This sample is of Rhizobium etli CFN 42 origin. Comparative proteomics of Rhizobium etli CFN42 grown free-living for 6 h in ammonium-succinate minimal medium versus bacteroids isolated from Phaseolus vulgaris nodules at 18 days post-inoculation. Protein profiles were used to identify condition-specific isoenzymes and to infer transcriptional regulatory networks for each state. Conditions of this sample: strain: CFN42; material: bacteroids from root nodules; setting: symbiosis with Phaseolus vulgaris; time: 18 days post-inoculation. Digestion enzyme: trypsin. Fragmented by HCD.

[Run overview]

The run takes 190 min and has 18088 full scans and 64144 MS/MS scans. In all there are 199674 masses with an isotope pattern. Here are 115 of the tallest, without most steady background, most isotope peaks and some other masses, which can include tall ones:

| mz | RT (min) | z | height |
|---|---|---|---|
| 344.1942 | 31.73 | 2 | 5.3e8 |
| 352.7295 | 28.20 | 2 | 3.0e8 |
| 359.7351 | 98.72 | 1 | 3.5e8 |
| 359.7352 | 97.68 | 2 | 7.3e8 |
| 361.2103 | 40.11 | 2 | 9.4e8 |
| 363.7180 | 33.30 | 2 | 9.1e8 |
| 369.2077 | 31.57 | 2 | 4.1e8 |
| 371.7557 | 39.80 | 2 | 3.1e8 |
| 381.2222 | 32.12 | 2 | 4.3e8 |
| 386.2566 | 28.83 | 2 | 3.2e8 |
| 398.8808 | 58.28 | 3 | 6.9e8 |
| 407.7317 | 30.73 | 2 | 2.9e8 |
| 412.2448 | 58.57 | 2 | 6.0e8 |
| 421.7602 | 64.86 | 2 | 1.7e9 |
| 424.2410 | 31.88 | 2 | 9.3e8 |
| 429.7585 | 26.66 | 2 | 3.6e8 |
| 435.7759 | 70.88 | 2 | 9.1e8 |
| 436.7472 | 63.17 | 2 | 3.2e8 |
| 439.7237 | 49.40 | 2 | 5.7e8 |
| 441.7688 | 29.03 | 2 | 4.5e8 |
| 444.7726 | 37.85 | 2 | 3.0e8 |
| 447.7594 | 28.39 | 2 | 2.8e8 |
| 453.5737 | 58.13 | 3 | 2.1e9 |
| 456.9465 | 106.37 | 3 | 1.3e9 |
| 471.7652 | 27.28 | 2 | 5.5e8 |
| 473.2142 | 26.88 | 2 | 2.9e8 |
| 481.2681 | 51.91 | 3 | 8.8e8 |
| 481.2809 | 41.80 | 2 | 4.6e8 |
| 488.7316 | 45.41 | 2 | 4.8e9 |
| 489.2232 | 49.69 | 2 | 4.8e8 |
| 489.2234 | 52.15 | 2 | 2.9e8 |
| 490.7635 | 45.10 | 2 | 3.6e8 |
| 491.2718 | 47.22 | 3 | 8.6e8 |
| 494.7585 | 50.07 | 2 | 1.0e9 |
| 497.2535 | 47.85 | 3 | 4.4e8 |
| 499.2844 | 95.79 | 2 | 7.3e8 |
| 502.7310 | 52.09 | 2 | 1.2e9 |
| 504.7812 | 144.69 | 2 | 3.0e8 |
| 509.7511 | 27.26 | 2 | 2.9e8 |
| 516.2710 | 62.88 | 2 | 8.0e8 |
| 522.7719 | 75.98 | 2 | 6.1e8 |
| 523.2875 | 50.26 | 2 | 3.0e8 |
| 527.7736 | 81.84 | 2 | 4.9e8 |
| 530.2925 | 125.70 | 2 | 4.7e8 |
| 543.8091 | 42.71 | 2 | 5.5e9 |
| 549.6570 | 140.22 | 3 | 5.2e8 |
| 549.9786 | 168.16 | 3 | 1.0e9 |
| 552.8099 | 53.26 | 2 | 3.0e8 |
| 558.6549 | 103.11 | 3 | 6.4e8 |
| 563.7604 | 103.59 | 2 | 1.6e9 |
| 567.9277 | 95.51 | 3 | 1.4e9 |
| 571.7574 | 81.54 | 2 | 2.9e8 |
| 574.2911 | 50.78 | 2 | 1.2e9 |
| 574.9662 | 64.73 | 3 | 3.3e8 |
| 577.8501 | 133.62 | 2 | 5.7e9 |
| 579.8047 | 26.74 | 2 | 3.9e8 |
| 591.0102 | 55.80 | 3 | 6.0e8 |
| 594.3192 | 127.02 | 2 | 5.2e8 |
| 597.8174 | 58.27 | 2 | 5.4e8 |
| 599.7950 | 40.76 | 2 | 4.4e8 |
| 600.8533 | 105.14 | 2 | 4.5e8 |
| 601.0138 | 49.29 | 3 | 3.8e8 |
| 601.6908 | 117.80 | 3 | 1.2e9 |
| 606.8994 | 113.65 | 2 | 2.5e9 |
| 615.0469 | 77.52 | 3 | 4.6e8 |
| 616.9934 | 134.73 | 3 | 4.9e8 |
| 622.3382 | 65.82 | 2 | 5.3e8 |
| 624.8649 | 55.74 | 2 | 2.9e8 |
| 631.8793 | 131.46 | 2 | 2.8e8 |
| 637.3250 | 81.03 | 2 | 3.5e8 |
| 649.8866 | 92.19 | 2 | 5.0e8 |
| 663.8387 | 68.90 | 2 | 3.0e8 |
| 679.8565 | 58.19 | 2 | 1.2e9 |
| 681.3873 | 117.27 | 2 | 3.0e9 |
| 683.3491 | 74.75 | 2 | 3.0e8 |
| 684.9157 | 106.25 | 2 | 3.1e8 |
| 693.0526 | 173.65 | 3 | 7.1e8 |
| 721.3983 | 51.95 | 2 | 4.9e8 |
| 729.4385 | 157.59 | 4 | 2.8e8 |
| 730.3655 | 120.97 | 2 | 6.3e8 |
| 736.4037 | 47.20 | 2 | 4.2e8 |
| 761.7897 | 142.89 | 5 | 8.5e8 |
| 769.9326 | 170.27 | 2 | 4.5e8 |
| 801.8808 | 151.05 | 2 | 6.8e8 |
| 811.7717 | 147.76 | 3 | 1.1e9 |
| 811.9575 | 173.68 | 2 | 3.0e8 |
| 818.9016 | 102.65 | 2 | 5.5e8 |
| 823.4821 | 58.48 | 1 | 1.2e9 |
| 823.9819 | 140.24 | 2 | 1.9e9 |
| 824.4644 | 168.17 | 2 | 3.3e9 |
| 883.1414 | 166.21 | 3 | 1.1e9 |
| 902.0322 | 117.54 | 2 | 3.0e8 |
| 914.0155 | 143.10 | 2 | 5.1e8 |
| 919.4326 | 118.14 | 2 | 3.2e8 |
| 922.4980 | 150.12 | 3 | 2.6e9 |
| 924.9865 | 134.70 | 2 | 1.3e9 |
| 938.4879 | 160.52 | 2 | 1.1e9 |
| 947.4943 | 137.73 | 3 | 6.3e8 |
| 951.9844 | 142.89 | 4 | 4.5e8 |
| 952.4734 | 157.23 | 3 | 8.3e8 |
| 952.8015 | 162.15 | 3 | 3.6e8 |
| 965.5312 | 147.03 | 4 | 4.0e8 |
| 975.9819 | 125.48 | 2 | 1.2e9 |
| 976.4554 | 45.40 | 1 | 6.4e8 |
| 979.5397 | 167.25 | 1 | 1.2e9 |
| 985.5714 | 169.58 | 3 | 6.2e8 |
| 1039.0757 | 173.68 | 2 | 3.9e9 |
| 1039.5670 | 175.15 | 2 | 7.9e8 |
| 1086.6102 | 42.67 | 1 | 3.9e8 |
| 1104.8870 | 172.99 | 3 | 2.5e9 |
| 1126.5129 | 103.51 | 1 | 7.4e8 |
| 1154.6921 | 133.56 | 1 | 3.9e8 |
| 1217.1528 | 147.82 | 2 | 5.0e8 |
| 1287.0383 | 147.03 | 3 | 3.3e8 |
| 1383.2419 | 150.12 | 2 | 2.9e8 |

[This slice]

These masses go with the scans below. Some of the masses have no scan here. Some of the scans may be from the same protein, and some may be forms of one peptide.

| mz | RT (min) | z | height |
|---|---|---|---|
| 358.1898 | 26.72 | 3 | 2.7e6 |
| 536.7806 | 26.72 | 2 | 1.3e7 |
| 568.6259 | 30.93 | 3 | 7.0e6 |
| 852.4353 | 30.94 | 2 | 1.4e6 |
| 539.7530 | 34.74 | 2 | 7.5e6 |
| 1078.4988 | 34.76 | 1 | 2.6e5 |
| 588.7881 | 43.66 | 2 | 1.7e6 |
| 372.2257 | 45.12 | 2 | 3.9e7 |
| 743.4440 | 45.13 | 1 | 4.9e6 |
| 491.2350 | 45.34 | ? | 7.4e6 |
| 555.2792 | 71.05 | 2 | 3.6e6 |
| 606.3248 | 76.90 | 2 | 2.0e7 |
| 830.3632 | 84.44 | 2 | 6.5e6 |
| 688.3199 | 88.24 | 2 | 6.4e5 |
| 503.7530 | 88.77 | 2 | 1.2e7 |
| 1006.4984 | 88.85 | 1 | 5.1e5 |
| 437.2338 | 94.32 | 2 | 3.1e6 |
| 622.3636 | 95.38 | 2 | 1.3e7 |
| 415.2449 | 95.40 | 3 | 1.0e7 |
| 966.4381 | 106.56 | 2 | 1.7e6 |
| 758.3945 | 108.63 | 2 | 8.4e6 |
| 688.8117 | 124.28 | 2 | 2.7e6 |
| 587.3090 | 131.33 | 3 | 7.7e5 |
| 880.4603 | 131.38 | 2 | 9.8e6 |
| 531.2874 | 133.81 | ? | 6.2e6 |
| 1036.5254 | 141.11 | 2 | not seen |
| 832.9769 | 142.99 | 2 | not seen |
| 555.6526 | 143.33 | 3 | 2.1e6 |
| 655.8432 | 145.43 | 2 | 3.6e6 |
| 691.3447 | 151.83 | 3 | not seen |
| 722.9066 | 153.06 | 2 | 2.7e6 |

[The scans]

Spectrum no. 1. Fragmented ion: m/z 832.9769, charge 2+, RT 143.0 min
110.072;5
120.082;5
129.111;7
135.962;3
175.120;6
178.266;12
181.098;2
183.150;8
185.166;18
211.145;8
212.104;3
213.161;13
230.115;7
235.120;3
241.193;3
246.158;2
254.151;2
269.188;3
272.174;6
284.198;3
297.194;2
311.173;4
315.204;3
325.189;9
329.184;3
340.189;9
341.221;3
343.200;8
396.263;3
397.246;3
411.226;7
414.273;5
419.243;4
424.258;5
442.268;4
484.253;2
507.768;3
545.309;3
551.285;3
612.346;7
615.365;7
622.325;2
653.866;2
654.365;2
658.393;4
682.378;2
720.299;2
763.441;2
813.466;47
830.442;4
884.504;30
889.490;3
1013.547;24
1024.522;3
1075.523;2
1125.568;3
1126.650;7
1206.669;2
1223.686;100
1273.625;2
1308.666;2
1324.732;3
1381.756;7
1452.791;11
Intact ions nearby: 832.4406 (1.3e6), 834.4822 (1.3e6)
Interpretation: LVAGTPLEAPTPVFPR
Estimated confidence: 0.99
Protein: Methionine--tRNA ligase (metS, Q2K896)
Fragment matches:
1223.686: y11
813.466: y7
884.504: y8
1013.547: y9
185.166: a2
213.161: b2
1452.791: y14
340.189: int. PLE
183.150: int. PL-CO
211.145: int. PL
411.226: int. PLEA
1381.756: y13
615.365: y5
230.115: int. AGT
612.346: y11++
272.174: y2
175.120: y1
414.273: a5
424.258: b5-H2O
120.082: imm F
419.243: y3
442.268: b5
1324.732: y12
212.104: int. AGT-H2O
284.198: b3
329.184: int. VAGT
341.221: b4
682.378: y13-H2O++
654.365: y12-H2O++ 13C
763.441: b8-H2O
1206.669: y11-NH3
653.866: y12-H2O++

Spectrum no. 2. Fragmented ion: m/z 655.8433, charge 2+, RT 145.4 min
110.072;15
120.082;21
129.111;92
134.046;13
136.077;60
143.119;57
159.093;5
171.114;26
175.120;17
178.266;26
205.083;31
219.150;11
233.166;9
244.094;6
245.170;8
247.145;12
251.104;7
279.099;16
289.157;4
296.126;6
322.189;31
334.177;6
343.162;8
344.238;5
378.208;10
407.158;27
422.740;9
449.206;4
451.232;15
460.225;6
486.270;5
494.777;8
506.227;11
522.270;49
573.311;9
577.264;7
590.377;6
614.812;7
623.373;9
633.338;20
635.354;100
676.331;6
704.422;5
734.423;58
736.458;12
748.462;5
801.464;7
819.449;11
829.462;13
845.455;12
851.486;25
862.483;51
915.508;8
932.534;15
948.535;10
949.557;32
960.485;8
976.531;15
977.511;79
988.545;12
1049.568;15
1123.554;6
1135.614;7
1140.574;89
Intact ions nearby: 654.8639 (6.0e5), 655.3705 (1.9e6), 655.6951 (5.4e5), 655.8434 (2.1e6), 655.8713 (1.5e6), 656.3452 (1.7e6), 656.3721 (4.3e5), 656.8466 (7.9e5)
Interpretation: AVYDQVIAEFR
Estimated confidence: 0.99
Protein: RNA pyrophosphohydrolase (ialA, Q2K2W3)
Fragment matches:
635.354: y5
1140.574: y9
977.511: y8
136.077: imm Y
734.423: y6
143.119: a2
862.483: y7
522.270: y4
322.189: y2
407.158: int. YDQ
171.114: b2
120.082: imm F
175.120: y1
279.099: int. YD
451.232: y3
845.455: y7-NH3
506.227: int. VYDQ
422.740: y7-H2O++
960.485: y8-NH3
343.162: int. DQV
577.264: b5
251.104: int. YD-CO
244.094: int. DQ
334.177: b3
1123.554: y9-NH3
676.331: b6
449.206: b4

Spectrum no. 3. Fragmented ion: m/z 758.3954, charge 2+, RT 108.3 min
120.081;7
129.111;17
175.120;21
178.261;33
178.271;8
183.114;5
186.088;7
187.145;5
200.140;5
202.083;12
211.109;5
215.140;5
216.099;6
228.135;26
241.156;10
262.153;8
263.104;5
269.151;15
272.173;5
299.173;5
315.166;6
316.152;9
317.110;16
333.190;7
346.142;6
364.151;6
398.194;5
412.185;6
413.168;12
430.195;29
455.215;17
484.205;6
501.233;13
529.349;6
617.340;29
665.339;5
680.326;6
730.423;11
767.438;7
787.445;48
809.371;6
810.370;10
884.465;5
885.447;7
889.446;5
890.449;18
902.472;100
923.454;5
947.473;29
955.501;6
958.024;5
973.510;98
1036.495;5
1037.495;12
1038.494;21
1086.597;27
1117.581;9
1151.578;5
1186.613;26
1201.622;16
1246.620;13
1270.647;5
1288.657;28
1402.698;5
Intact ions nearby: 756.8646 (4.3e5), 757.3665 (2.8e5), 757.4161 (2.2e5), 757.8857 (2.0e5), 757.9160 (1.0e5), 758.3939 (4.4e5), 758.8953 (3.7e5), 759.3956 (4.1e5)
Interpretation: INSDLAN[Deamidated]GIGNLASR
Estimated confidence: 0.99
Protein: Methionine--tRNA ligase (metS, Q2K896)
Fragment matches:
902.472: y9
973.510: y10
787.445: y8
430.195: b4
617.340: y6
1288.657: y13
1086.597: y11
228.135: b2
175.120: y1
1201.622: y12
317.110: int. NSD
202.083: int. NS
413.168: b4-NH3
730.423: y7
316.152: int. SDL
262.153: y2
885.447: y9-NH3
333.190: y3
412.185: b4-H2O
315.166: b3
955.501: y10-H2O
211.109: b2-NH3
1402.698: y14
299.173: int. NLA
884.465: y9-H2O
200.140: a2
1270.647: y13-H2O

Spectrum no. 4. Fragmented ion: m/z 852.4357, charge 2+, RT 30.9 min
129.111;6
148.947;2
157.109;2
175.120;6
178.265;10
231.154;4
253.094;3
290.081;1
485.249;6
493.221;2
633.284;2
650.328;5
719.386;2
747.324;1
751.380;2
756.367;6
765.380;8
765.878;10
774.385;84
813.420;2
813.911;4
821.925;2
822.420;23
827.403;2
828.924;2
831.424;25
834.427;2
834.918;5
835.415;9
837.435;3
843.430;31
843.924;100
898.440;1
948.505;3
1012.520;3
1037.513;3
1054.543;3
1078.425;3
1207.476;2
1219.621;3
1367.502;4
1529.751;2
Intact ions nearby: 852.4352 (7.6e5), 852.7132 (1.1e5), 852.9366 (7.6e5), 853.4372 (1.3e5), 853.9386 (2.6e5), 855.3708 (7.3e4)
Interpretation: RAQEAAEAARPYSQR
Estimated confidence: 0.99
Protein: ATP synthase gamma chain (atpG, Q2K3G9)
Fragment matches:
843.924: parent-NH3++
774.385: y14++
843.430: parent-H2O++
765.878: y14-NH3++
765.380: b14++
756.367: b7
485.249: b4
175.120: y1
650.328: y5
948.505: y8
1054.543: b10
1219.621: y11
1037.513: b10-NH3
1529.751: b14
157.109: y1-H2O
827.403: b8
898.440: b9

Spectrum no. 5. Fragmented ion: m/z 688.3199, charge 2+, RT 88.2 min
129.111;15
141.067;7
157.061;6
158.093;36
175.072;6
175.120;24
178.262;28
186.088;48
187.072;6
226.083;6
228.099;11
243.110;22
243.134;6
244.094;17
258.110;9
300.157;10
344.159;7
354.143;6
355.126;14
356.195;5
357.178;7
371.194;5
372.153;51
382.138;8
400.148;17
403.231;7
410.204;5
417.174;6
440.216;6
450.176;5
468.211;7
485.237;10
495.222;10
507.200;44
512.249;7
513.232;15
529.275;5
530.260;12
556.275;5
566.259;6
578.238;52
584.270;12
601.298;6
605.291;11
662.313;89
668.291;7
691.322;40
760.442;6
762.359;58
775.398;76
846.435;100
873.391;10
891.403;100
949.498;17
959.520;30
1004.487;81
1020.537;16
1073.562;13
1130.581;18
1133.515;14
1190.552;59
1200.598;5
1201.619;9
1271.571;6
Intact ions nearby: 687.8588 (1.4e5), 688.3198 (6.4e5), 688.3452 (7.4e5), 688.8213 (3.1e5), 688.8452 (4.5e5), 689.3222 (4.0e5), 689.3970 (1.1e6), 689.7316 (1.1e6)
Interpretation: NAGEIEALAGC[Carbamidomethyl]DR
Estimated confidence: 0.99
Protein: Transaldolase (tal, Q2K414)
Fragment matches:
891.403: y8
1004.487: y9
1190.552: y11
762.359: y7
578.238: y5
372.153: b4
186.088: b2
507.200: y4
691.322: y6
158.093: a2
175.120: y1
243.110: b3
355.126: b4-NH3
485.237: b5
873.391: y8-H2O
300.157: int. GEI
258.110: int. AGE
668.291: b7-NH3
344.159: a4
468.211: b5-NH3
354.143: b4-H2O
187.072: int. GE
243.134: int. EI
226.083: b3-NH3
450.176: y3
371.194: int. AGEI

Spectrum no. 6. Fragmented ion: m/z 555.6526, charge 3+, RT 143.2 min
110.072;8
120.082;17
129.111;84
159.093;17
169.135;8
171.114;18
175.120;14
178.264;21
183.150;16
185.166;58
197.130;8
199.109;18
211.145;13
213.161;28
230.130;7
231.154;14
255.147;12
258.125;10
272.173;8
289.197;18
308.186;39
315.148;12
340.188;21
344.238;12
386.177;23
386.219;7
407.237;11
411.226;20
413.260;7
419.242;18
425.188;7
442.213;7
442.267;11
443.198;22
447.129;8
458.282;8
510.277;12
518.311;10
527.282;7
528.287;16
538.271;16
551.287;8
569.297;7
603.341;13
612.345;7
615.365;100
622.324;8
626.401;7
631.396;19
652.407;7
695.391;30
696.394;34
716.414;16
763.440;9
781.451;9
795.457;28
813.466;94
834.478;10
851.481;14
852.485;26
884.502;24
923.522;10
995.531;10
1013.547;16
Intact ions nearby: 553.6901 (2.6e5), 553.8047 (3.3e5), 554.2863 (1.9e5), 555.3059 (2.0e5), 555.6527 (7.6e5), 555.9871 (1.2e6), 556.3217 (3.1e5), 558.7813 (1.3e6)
The same neutral mass as scan 1, in a different charge state and at about the same time. The peaks in common include that scan's y1, y2, y3, y5, y7, y8, y9 and y11++.
Interpretation: LVAGTPLEAPTPVFPR
Estimated confidence: 0.99
Protein: Methionine--tRNA ligase (metS, Q2K896)
Fragment matches:
615.365: y5
813.466: y7
185.166: a2
308.186: y5++
213.161: b2
795.457: y7-H2O
852.485: b9
884.502: y8
340.188: int. PLE
411.226: int. PLEA
171.114: int. VA
419.242: y3
199.109: int. TP
120.082: imm F
1013.547: y9
183.150: int. PL-CO
716.414: y6
175.120: y1
211.145: int. PL
603.341: y11-H2O++
255.147: y2-NH3
407.237: y7++
442.267: b5
995.531: y9-H2O
518.311: y4
834.478: b9-H2O
763.440: b8-H2O
781.451: b8
272.173: y2
197.130: int. PV
169.135: int. PV-CO
652.407: b7
612.345: y11++

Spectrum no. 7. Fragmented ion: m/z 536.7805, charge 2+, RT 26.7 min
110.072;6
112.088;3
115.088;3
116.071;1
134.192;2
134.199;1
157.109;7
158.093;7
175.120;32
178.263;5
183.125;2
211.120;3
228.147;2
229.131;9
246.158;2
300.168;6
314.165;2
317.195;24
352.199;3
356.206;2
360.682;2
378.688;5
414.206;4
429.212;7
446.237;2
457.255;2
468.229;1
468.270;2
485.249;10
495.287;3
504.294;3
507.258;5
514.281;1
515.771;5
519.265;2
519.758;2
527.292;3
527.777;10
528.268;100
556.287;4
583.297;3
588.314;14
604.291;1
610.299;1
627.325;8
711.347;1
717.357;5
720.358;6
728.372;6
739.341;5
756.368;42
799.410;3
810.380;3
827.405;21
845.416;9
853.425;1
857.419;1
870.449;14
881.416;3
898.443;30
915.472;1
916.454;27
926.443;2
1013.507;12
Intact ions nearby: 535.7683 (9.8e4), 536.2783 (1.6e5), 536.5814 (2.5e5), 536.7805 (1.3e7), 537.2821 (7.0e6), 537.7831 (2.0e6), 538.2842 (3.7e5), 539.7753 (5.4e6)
Compared with scan 4, the neutral mass is about 631.31 Da lighter. Recurring here: that scan's b4, b7, b8, b9 and y1. Shifted by that mass: that scan's y8 to 317.195 (y3 here), y11 to 588.314 (y6 here).
Interpretation: RAQEAAEAAR
Estimated confidence: 0.99
Protein: ATP synthase gamma chain (atpG, Q2K3G9)
Fragment matches:
528.268: parent-NH3++
756.368: b7
175.120: y1
898.443: b9
916.454: y9
317.195: y3
827.405: b8
588.314: y6
870.449: a9
485.249: b4
527.777: parent-H2O++
845.416: y8
229.131: y2-NH3
627.325: b6
157.109: y1-H2O
158.093: y1-NH3
429.212: y4-NH3
300.168: y3-NH3
728.372: a7
378.688: b7++
739.341: b7-NH3
717.357: y7
556.287: b5
414.206: b8++
799.410: a8
810.380: b8-NH3
211.120: b2-NH3
112.088: imm R-NH3
881.416: b9-NH3
457.255: a4
246.158: y2
228.147: b2
314.165: b6++
446.237: y4
356.206: b3
610.299: b6-NH3

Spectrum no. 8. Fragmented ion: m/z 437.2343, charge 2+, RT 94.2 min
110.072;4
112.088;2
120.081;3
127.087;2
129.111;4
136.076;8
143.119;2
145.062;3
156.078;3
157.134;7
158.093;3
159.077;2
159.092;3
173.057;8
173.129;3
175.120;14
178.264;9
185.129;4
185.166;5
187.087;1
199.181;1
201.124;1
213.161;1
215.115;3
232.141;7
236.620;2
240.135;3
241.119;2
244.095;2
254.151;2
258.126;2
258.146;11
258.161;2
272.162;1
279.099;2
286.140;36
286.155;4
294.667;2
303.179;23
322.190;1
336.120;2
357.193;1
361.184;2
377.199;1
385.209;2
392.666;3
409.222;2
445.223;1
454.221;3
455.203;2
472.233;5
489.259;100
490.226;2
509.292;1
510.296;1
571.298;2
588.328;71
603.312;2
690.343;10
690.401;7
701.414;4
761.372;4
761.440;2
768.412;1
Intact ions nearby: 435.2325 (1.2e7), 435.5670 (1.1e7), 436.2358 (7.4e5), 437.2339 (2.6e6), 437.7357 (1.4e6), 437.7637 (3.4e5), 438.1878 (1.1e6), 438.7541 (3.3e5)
Interpretation: DGLVWAGR
Estimated confidence: 0.99
Protein: RNA pyrophosphohydrolase (ialA, Q2K2W3)
Fragment matches:
489.259: y4
588.328: y5
286.140: b3
303.179: y3
175.120: y1
258.146: a3
173.057: b2
232.141: y2
185.166: int. LV-CO
472.233: y4-NH3
286.155: y3-NH3
701.414: y6
158.093: y1-NH3
145.062: a2
159.092: imm W
215.115: y2-NH3
385.209: b4
236.620: y4-NH3++
294.667: y5++
112.088: imm R-NH3
258.126: int. WA
213.161: int. LV
357.193: int. VWA

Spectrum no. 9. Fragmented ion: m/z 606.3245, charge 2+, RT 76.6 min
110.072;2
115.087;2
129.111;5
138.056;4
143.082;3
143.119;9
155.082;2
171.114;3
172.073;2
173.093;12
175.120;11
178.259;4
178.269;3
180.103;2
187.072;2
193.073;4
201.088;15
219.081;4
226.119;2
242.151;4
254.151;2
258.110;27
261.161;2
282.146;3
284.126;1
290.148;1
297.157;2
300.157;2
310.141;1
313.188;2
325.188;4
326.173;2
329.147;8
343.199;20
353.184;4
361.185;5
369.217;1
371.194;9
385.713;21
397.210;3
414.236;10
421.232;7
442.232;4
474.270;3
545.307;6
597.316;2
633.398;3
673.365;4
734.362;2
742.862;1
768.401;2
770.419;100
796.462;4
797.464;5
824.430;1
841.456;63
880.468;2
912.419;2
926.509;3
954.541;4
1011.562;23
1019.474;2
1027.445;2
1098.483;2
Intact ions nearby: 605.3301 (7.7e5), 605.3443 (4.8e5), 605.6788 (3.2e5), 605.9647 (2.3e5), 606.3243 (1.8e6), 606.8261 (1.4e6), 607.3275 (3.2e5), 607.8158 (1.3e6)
Interpretation: AEGIAPQALADR
Estimated confidence: 0.99
Protein: Methionine--tRNA ligase (metS, Q2K896)
Fragment matches:
770.419: y7
841.456: y8
258.110: b3
1011.562: y10
385.713: y7++
343.199: a4
201.088: b2
173.093: a2
175.120: y1
414.236: a5
371.194: b4
143.119: int. GI-CO
421.232: y8++
545.307: y5
361.185: y3
673.365: y6
353.184: b4-H2O
442.232: b5
242.151: int. GIA
954.541: y9
171.114: int. GI
474.270: y4
282.146: int. EGI-H2O
300.157: int. EGI
597.316: parent-H2O++
226.119: int. PQ
187.072: int. EG
313.188: int. QAL
297.157: int. APQ
824.430: y8-NH3
290.148: y2

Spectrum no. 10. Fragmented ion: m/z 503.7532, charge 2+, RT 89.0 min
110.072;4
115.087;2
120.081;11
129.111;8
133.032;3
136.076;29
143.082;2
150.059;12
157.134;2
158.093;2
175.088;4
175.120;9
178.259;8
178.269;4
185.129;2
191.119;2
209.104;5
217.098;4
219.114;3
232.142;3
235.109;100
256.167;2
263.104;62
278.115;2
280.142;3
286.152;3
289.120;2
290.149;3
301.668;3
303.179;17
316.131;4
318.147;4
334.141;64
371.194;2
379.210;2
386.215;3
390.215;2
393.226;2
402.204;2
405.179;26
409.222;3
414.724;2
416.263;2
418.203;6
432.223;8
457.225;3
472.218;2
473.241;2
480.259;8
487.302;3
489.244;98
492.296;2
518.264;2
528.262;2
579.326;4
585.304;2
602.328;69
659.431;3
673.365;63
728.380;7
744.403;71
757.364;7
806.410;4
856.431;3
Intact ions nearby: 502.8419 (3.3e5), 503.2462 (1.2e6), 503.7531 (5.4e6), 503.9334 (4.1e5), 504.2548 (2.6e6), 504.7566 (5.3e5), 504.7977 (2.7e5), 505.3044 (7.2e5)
Interpretation: DFAALGEAGR
Estimated confidence: 0.99
Protein: Methionine--tRNA ligase (metS, Q2K896)
Fragment matches:
235.109: a2
489.244: y5
744.403: y8
602.328: y6
334.141: b3
673.365: y7
263.104: b2
405.179: b4
303.179: y3
120.081: imm F
175.120: y1
432.223: y4
316.131: b3-H2O
286.152: y3-NH3
301.668: y6++
219.114: int. FA
290.149: int. FAA
232.142: y2
371.194: int. ALGE
157.134: int. AL-CO
472.218: y5-NH3
256.167: int. AAL
158.093: y1-NH3
115.087: int. AA-CO
143.082: int. AA
585.304: y6-NH3
191.119: int. FA-CO
518.264: b5
185.129: int. AL

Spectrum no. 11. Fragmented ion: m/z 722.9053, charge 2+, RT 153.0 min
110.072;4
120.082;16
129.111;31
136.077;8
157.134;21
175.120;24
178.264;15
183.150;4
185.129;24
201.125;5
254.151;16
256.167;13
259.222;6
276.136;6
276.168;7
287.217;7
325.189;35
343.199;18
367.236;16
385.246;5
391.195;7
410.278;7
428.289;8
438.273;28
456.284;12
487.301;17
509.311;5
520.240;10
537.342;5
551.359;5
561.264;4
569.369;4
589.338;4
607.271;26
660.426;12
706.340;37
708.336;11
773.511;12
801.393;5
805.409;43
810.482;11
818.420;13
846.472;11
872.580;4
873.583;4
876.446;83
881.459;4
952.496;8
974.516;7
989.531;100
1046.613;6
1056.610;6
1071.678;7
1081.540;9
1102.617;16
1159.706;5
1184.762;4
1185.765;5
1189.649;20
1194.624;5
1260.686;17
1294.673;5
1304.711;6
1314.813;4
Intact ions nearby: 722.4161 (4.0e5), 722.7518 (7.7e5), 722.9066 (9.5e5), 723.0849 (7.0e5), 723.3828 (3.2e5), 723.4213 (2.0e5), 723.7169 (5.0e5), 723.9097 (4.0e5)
Interpretation: ALASIIAVVSETDR
Estimated confidence: 0.99
Protein: Methionine--tRNA ligase (metS, Q2K896)
Fragment matches:
989.531: y9
876.446: y8
805.409: y7
706.340: y6
325.189: b4-H2O
438.273: b5-H2O
607.271: y5
185.129: b2
175.120: y1
157.134: a2
1189.649: y11
343.199: b4
1260.686: y12
1102.617: y10
256.167: b3
456.284: b5
520.240: y4
428.289: a5
391.195: y3
385.246: int. LASI
201.125: int. SI
551.359: b6-H2O
569.369: b6

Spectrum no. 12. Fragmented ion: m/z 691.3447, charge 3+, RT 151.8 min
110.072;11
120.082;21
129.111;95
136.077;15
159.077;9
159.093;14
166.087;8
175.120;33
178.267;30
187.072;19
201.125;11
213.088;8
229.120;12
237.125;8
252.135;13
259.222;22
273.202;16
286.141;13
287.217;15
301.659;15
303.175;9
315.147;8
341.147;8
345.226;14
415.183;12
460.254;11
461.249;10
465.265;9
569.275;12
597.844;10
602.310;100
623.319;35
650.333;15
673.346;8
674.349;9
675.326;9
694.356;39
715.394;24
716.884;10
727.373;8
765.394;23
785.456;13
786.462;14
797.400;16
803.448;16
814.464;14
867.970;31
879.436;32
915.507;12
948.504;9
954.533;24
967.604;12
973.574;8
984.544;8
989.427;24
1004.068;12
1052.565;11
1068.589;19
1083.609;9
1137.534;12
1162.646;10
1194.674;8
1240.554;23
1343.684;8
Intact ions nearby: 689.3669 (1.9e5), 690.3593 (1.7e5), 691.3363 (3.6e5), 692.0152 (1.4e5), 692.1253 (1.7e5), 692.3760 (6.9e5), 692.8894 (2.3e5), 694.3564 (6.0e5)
Interpretation: AN[Deamidated]GELLTC[Carbamidomethyl]EPATVLPMAQR
Estimated confidence: 0.85
Protein: Urease subunit alpha (ureC, Q2K517)
Fragment matches:
602.310: y5
175.120: y1
989.427: b9
715.394: y6
1240.554: b12-H2O
187.072: b2
301.659: y5++
814.464: y7
915.507: y8
415.183: int. N[Deamidated]GEL
303.175: y2
159.077: a2
1083.609: y10

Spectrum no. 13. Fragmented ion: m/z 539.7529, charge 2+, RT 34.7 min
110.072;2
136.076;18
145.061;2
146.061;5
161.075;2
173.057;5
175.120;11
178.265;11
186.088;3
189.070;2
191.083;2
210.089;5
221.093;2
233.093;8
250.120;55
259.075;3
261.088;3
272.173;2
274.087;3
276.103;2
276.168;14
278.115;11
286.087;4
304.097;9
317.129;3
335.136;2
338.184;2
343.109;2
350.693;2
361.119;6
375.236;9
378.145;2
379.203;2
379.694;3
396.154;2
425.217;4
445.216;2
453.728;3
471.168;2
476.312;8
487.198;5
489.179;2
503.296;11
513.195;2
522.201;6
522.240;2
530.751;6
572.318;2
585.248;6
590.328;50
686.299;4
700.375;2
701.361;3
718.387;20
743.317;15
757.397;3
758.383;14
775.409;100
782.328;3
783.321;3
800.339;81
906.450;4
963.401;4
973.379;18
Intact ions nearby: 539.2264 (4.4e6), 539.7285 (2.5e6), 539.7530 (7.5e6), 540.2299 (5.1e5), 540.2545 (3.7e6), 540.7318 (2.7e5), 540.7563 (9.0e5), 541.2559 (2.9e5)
Interpretation: DGMGQSQVTR
Estimated confidence: 0.99
Protein: Urease subunit alpha (ureC, Q2K517)
Fragment matches:
775.409: y7
590.328: y5
718.387: y6
758.383: y7-NH3
276.168: y2
503.296: y4
175.120: y1
304.097: b3
375.236: y3
361.119: b4
530.751: parent-H2O++
173.057: b2
906.450: y8
286.087: b3-H2O
453.728: y8++
379.694: y7-NH3++
701.361: y6-NH3
186.088: int. GQ
757.397: y7-H2O
317.129: int. MGQ
189.070: int. GM
343.109: b4-H2O
350.693: y6-H2O++
276.103: a3
445.216: y8-NH3++
471.168: b5-H2O
572.318: y5-H2O
145.061: a2
161.075: int. GM-CO
489.179: b5
379.203: y7-H2O++
700.375: y6-H2O
Apparently also in the isolation window: NYGGTC[Carbamidomethyl]SYR, 2+, precursor 539.23. Ions: b2 278.115, b3 335.136, y2 338.184, y3 425.217, y4 585.248, y5 686.299, y6 743.317, y7 800.339, y8 963.401

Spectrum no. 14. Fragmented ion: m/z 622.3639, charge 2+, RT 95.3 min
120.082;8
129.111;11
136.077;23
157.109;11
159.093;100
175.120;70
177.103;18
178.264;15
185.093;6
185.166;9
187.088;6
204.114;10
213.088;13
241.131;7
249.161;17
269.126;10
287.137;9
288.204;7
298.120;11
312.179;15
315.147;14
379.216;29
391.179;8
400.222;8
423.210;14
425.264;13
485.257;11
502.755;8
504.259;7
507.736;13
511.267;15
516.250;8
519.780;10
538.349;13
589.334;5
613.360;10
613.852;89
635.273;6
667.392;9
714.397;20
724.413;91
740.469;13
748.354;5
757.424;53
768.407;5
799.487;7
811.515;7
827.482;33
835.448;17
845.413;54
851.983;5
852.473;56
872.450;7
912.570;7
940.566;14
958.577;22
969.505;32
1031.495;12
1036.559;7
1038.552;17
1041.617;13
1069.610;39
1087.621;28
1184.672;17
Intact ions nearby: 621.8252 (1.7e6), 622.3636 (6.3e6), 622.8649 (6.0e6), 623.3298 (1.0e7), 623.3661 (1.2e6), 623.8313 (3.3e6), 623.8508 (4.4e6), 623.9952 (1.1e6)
Interpretation: REFAPLIIER
Estimated confidence: 0.99
Protein: ATP synthase gamma chain (atpG, Q2K3G9)
Fragment matches:
613.852: parent-NH3++
175.120: y1
1069.610: b9
827.482: b7
1087.621: y9
958.577: y8
714.397: b6
940.566: b8
1041.617: a9
740.469: y6
157.109: y1-H2O
613.360: parent-H2O++
269.126: b2-NH3
287.137: y2-NH3
120.082: imm F
400.222: y3-NH3
811.515: y7
799.487: a7
504.259: b4
912.570: a8
Apparently also in the isolation window: GFWQGEIIHR, 2+, precursor 621.82. Ions: y2 312.179, b3 391.179, y3 425.264, y4 538.349, y5 667.392, y6 724.413, y7 852.473, y8 1038.552

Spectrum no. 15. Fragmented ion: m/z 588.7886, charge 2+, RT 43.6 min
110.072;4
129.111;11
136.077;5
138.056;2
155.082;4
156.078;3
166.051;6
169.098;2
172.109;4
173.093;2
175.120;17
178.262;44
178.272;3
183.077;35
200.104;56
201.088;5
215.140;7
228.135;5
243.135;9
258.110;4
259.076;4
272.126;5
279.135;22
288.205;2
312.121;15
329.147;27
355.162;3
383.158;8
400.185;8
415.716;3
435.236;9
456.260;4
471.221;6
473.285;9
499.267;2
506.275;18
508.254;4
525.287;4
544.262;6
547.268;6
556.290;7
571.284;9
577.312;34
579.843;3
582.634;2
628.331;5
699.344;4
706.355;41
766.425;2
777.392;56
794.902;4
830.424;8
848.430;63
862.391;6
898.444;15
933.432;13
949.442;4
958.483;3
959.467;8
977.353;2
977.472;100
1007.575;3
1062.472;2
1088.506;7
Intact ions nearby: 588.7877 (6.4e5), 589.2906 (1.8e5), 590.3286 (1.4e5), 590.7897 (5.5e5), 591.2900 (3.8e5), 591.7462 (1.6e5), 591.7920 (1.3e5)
Interpretation: AQEAAEAARPY
Estimated confidence: 0.99
Protein: ATP synthase gamma chain (atpG, Q2K3G9)
Fragment matches:
977.472: y9
848.430: y8
777.392: y7
200.104: b2
706.355: y6
183.077: b2-NH3
577.312: y5
329.147: b3
279.135: y2
506.275: y4
312.121: b3-NH3
898.444: b9
435.236: y3
830.424: y8-H2O
383.158: b4-NH3
959.467: y9-H2O
400.185: b4
1088.506: y10-NH3
544.262: y10-H2O++
471.221: b5
136.077: imm Y
272.126: int. EAA
201.088: int. EA
258.110: int. QE
172.109: a2
415.716: y8-H2O++
173.093: int. EA-CO

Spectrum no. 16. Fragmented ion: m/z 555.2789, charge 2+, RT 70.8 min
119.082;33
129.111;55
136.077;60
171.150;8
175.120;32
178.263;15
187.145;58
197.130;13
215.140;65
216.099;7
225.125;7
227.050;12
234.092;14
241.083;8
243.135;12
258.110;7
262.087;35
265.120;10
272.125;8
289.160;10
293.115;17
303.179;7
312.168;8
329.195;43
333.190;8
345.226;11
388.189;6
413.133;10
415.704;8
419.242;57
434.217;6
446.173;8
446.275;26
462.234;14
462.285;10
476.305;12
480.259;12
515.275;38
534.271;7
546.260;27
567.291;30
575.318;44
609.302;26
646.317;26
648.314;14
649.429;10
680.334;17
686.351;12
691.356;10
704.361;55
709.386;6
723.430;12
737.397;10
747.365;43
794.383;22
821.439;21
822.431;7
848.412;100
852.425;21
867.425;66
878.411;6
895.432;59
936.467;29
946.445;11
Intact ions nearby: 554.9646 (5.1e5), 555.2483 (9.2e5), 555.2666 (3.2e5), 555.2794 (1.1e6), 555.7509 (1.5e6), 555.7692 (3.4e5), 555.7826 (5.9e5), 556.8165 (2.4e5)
Interpretation: ELYEETGIR
Estimated confidence: 0.99
Protein: RNA pyrophosphohydrolase (ialA, Q2K2W3)
Fragment matches:
867.425: y7
215.140: a2
136.077: imm Y
704.361: y6
575.318: y5
175.120: y1
446.275: y4
243.135: b2
686.351: y6-H2O
345.226: y3
225.125: b2-H2O
434.217: y7++
388.189: b3-H2O
Apparently also in the isolation window: TC[Carbamidomethyl]TTMWPGR, 2+, precursor 555.25. Ions: b2 262.087, y3 329.195, y4 515.275, y5 646.317, y6 747.365, y7 848.412

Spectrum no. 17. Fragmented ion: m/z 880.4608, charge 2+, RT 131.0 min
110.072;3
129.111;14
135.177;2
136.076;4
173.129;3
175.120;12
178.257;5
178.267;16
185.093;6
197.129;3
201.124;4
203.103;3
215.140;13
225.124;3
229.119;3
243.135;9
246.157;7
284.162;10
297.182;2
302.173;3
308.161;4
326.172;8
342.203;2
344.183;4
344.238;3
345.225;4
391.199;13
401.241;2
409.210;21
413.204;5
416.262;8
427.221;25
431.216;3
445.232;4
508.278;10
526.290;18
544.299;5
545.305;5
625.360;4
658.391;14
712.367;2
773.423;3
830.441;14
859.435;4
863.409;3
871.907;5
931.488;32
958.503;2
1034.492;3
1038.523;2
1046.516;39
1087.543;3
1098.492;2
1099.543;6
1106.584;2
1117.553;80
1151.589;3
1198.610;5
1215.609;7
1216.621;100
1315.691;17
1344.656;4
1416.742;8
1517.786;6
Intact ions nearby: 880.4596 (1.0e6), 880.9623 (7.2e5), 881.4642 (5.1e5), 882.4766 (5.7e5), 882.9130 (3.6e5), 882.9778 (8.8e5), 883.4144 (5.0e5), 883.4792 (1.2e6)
Interpretation: EITTVVADTGDIEAVAR
Estimated confidence: 0.99
Protein: Transaldolase (tal, Q2K414)
Fragment matches:
1216.621: y12
1117.553: y11
1046.516: y10
931.488: y9
427.221: b4-H2O
526.290: b5-H2O
1315.691: y13
830.441: y8
658.391: y6
215.140: a2
175.120: y1
284.162: int. TTV-H2O
243.135: b2
326.172: b3-H2O
416.262: y4
1416.742: y14
246.157: y2
1215.609: b12
1517.786: y15
185.093: int. TT-H2O
1099.543: y11-H2O
1198.610: y12-H2O
545.305: y5
544.299: b5
345.225: y3
344.183: b3
201.124: int. TV
445.232: b4
1344.656: b13
625.360: b6-H2O
302.173: int. TTV
773.423: y7
229.119: int. DI
173.129: int. TV-CO
225.124: b2-H2O
203.103: int. TT
401.241: int. TTVV

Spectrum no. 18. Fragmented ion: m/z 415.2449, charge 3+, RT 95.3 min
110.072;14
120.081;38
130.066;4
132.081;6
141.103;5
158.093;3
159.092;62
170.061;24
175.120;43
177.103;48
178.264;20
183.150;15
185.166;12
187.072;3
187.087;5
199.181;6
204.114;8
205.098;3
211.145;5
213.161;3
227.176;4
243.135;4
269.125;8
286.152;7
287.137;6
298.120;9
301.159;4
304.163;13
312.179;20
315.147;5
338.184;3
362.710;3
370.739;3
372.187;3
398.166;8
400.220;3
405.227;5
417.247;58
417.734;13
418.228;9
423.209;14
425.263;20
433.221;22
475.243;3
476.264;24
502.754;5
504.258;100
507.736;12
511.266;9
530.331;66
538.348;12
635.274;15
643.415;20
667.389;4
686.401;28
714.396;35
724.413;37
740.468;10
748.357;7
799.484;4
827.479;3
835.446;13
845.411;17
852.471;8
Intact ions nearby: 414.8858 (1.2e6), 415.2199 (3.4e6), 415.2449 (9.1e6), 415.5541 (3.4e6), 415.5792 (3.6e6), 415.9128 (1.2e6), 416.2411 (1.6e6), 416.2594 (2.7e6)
Same neutral mass as scan 14, in a different charge state and at about the same time. The peaks in common include scan 14's b4, b6, b7, y1 and y6.
Interpretation: REFAPLIIER
Estimated confidence: 0.99
Protein: ATP synthase gamma chain (atpG, Q2K3G9)
Fragment matches:
504.258: b4
530.331: y4
417.247: y3
175.120: y1
120.081: imm F
714.396: b6
686.401: a6
476.264: a4
433.221: b3
643.415: y5
183.150: int. PL-CO
304.163: y2
740.468: y6
269.125: b2-NH3
286.152: b2
287.137: y2-NH3
199.181: int. LI-CO
211.145: int. PL
405.227: a3
243.135: int. IE
799.484: a7
227.176: int. LI
301.159: b5++
158.093: y1-NH3
370.739: y6++
827.479: b7
400.220: y3-NH3
Apparently also in the isolation window: GFWQGEIIHR, 3+, precursor 414.89. Ions: b2 205.098, y2 312.179, y3 425.263, y4 538.348, y5 667.389, y6 724.413, y7 852.471

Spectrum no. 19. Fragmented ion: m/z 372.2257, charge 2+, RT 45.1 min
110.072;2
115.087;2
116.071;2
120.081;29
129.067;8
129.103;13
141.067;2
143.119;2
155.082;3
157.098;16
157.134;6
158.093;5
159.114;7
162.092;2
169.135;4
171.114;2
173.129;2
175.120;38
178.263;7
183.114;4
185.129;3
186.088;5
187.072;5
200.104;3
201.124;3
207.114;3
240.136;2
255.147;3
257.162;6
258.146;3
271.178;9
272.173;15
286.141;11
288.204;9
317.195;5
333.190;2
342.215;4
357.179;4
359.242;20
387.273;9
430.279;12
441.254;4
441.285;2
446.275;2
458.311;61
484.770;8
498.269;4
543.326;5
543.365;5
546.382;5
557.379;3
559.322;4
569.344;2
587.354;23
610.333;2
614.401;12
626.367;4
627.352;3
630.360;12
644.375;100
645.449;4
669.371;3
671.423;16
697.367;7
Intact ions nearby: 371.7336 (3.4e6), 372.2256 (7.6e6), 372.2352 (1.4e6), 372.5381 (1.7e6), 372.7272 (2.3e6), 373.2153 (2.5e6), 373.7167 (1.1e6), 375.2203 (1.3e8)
Interpretation: VGEVAIR
Estimated confidence: 0.99
Protein: Urease subunit alpha (ureC, Q2K517)
Fragment matches:
644.375: y6
458.311: y4
175.120: y1
587.354: y5
359.242: y3
157.098: b2
129.103: a2
286.141: b3
288.204: y2
271.178: y2-NH3
157.134: int. AI-CO
158.093: y1-NH3
187.072: int. GE
342.215: y3-NH3
357.179: int. GEVA
626.367: y6-H2O
185.129: int. AI
258.146: a3
627.352: y6-NH3
441.285: y4-NH3
569.344: y5-H2O
143.119: int. VA-CO
171.114: int. VA

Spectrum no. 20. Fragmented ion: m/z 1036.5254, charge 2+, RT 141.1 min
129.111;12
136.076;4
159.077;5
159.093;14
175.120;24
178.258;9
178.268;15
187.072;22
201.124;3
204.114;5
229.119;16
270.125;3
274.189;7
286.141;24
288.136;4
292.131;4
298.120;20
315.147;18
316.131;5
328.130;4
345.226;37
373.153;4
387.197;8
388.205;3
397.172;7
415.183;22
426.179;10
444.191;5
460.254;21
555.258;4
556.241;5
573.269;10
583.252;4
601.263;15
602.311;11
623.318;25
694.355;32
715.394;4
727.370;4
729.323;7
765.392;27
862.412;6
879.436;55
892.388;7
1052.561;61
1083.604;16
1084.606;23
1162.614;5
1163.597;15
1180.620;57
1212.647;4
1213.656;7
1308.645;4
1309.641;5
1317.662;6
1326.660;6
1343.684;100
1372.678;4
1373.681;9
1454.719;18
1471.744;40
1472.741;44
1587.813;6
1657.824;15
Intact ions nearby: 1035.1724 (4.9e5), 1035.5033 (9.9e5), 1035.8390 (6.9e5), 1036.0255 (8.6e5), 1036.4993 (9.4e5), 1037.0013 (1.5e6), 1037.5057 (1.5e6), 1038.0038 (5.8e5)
Interpretation: ANGELLTC[Carbamidomethyl]EPATVLPMAQR as its M+1 isotope
Estimated confidence: 0.50
Could also be: AN[Deamidated]GELLTC[Carbamidomethyl]EPATVLPMAQR - 0.10
Protein: Urease subunit alpha (ureC, Q2K517), if the peptide is right
Fragment matches, assuming the first:
175.120: y1
1084.606: y10 13C
1083.604: y10
602.311: y5
1373.681: y12 13C
1213.656: y11 13C
1372.678: y12
715.394: y6
1212.647: y11

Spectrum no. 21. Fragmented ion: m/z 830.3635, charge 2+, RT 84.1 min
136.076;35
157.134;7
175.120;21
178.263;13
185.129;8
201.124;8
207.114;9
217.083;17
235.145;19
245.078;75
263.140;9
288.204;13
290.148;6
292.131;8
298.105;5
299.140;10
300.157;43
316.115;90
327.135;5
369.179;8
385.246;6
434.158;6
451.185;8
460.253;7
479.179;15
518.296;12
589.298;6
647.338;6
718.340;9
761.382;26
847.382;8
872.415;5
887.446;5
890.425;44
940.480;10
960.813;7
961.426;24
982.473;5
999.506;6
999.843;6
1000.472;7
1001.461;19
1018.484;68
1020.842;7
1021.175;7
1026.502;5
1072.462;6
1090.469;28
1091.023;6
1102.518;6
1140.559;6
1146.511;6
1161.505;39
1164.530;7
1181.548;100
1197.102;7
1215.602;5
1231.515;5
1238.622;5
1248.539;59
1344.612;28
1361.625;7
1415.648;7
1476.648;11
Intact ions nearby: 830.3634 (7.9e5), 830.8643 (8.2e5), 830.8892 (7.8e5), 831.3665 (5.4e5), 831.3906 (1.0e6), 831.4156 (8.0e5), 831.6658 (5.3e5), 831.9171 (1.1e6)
Interpretation: DEAYYQENETELR
Estimated confidence: 0.99
Protein: Methionine--tRNA ligase (metS, Q2K896)
Fragment matches:
1181.548: y9
316.115: b3
245.078: b2
1018.484: y8
890.425: y7
136.076: imm Y
1344.612: y10
761.382: y6
175.120: y1
1001.461: y8-NH3
217.083: a2
479.179: b4
288.204: y2
518.296: y4
299.140: int. YY-CO
451.185: a4
292.131: int. YQ
1164.530: y9-NH3
1000.472: y8-H2O
1415.648: y11
647.338: y5
872.415: y7-H2O
298.105: b3-H2O
327.135: int. YY

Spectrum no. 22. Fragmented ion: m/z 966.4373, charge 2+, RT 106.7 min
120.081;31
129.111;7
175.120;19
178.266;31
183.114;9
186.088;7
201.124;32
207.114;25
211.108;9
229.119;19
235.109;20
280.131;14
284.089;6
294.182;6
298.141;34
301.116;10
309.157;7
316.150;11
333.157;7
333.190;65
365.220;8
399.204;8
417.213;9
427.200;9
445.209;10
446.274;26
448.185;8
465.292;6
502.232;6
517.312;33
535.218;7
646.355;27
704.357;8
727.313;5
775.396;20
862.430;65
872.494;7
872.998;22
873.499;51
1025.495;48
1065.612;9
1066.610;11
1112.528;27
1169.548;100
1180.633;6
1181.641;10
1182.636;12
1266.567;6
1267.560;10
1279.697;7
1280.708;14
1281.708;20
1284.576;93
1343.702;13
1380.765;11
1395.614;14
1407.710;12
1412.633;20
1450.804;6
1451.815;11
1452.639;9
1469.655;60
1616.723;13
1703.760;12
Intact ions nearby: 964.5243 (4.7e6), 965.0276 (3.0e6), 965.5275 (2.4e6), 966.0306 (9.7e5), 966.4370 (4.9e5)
Interpretation: EVSFGQDGSYSEEAIGTR
Estimated confidence: 0.99
Protein: Methionine--tRNA ligase (metS, Q2K896)
Fragment matches:
1169.548: y11
1284.576: y12
333.190: y3
862.430: y8
1469.655: y14
1025.495: y9
298.141: b3-H2O
517.312: y5
201.124: a2
120.081: imm F
1112.528: y10
646.355: y6
446.274: y4
207.114: int. SF-CO
235.109: int. SF
775.396: y7
1412.633: y13
175.120: y1
229.119: b2
1395.614: y13-NH3
1616.723: y15
1703.760: y16
316.150: b3
445.209: b4-H2O
301.116: int. GQD
1267.560: y12-NH3
211.108: b2-H2O
1452.639: y14-NH3
448.185: int. FGQD
186.088: int. GQ
333.157: int. FGQ
502.232: b5-H2O
1266.567: y12-H2O

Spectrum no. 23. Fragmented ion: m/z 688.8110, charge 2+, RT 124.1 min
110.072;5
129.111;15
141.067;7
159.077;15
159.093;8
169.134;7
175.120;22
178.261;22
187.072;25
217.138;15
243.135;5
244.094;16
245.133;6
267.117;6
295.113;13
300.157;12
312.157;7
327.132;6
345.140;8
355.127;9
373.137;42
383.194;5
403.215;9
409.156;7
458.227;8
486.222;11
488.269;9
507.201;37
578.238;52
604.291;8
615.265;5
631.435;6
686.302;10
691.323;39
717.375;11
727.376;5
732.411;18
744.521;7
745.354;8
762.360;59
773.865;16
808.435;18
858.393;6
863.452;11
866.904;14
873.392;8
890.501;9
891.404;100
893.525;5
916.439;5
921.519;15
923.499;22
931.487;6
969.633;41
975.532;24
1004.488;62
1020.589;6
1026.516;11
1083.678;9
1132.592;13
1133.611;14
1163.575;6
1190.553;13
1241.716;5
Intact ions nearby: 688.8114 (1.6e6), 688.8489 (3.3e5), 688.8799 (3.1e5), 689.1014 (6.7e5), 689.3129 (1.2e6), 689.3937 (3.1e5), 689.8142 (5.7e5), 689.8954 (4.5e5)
Compared with scan 5, this peptide measures about 0.98 Da heavier. Shared peaks include that scan's y1, y4, y5, y6, y7, y8, y9 and y11. Moved by the same mass: that scan's b2 to 187.072, b3 to 244.094, b4 to 373.137, b5 to 486.222.
Interpretation: N[Deamidated]AGEIEALAGC[Carbamidomethyl]DR
Estimated confidence: 0.99
Protein: Transaldolase (tal, Q2K414)
Fragment matches:
891.404: y8
1004.488: y9
762.360: y7
578.238: y5
373.137: b4
691.323: y6
507.201: y4
187.072: b2
175.120: y1
244.094: b3
159.077: a2
1190.553: y11
300.157: int. GEI
486.222: b5
686.302: b7
355.127: b4-H2O
345.140: a4
458.227: a5
873.392: y8-H2O
243.135: int. EI
615.265: b6

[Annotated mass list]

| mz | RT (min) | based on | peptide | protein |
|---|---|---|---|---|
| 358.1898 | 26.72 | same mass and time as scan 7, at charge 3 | RAQEAAEAAR | atpG |
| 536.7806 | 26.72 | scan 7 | RAQEAAEAAR | atpG |
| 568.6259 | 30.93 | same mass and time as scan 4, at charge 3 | RAQEAAEAARPYSQR | atpG |
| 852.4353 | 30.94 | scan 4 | RAQEAAEAARPYSQR | atpG |
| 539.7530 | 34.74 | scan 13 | DGMGQSQVTR | ureC |
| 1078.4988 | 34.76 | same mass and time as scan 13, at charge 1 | DGMGQSQVTR | ureC |
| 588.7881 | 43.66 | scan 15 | AQEAAEAARPY | atpG |
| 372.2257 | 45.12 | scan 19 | VGEVAIR | ureC |
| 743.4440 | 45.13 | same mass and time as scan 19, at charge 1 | VGEVAIR | ureC |
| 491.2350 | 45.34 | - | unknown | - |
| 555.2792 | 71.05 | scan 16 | ELYEETGIR | ialA |
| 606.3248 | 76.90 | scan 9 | AEGIAPQALADR | metS |
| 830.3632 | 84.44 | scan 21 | DEAYYQENETELR | metS |
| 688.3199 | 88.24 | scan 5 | NAGEIEALAGC[Carbamidomethyl]DR | tal |
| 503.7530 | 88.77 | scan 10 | DFAALGEAGR | metS |
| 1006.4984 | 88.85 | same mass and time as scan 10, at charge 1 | DFAALGEAGR | metS |
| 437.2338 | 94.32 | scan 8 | DGLVWAGR | ialA |
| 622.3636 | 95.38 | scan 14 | REFAPLIIER | atpG |
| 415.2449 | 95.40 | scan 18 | REFAPLIIER | atpG |
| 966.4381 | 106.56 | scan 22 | EVSFGQDGSYSEEAIGTR | metS |
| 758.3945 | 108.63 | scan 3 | INSDLAN[Deamidated]GIGNLASR | metS |
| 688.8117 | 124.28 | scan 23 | N[Deamidated]AGEIEALAGC[Carbamidomethyl]DR | tal |
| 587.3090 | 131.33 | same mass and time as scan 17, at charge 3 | EITTVVADTGDIEAVAR | tal |
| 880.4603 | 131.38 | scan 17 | EITTVVADTGDIEAVAR | tal |
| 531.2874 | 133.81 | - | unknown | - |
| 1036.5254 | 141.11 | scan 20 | ANGELLTC[Carbamidomethyl]EPATVLPMAQR as its M+1 isotope (uncertain) | ureC, if the peptide is right |
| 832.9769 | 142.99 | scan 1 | LVAGTPLEAPTPVFPR | metS |
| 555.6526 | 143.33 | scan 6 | LVAGTPLEAPTPVFPR | metS |
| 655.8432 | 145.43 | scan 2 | AVYDQVIAEFR | ialA |
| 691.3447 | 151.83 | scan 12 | AN[Deamidated]GELLTC[Carbamidomethyl]EPATVLPMAQR | ureC |
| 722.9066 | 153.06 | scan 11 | ALASIIAVVSETDR | metS |

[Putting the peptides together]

- Scans 1, 3, 6, 9, 10, 11, 21 and 22: 7 peptides of Methionine--tRNA ligase (metS, Q2K896). These scans cover residues 64-75, 132-144, 332-364, 413-426 and 485-510 of its 516 residues.
- Scans 2, 8 and 16: 3 peptides of RNA pyrophosphohydrolase (ialA, Q2K2W3). These scans cover residues 25-32, 68-76 and 158-168 of its 177 residues.
- Scans 4, 7, 14, 15 and 18: 4 peptides of ATP synthase gamma chain (atpG, Q2K3G9). These scans cover residues 9-23 and 106-115 of its 269 residues.
- Scans 5, 17 and 23: 2 peptides of Transaldolase (tal, Q2K414). These scans cover residues 10-26 and 228-240 of its 321 residues.
- Scans 12, 13 and 19: 3 peptides of Urease subunit alpha (ureC, Q2K517). These scans cover residues 54-63, 369-375 and 548-566 of its 570 residues. Scan 20 may belong here too.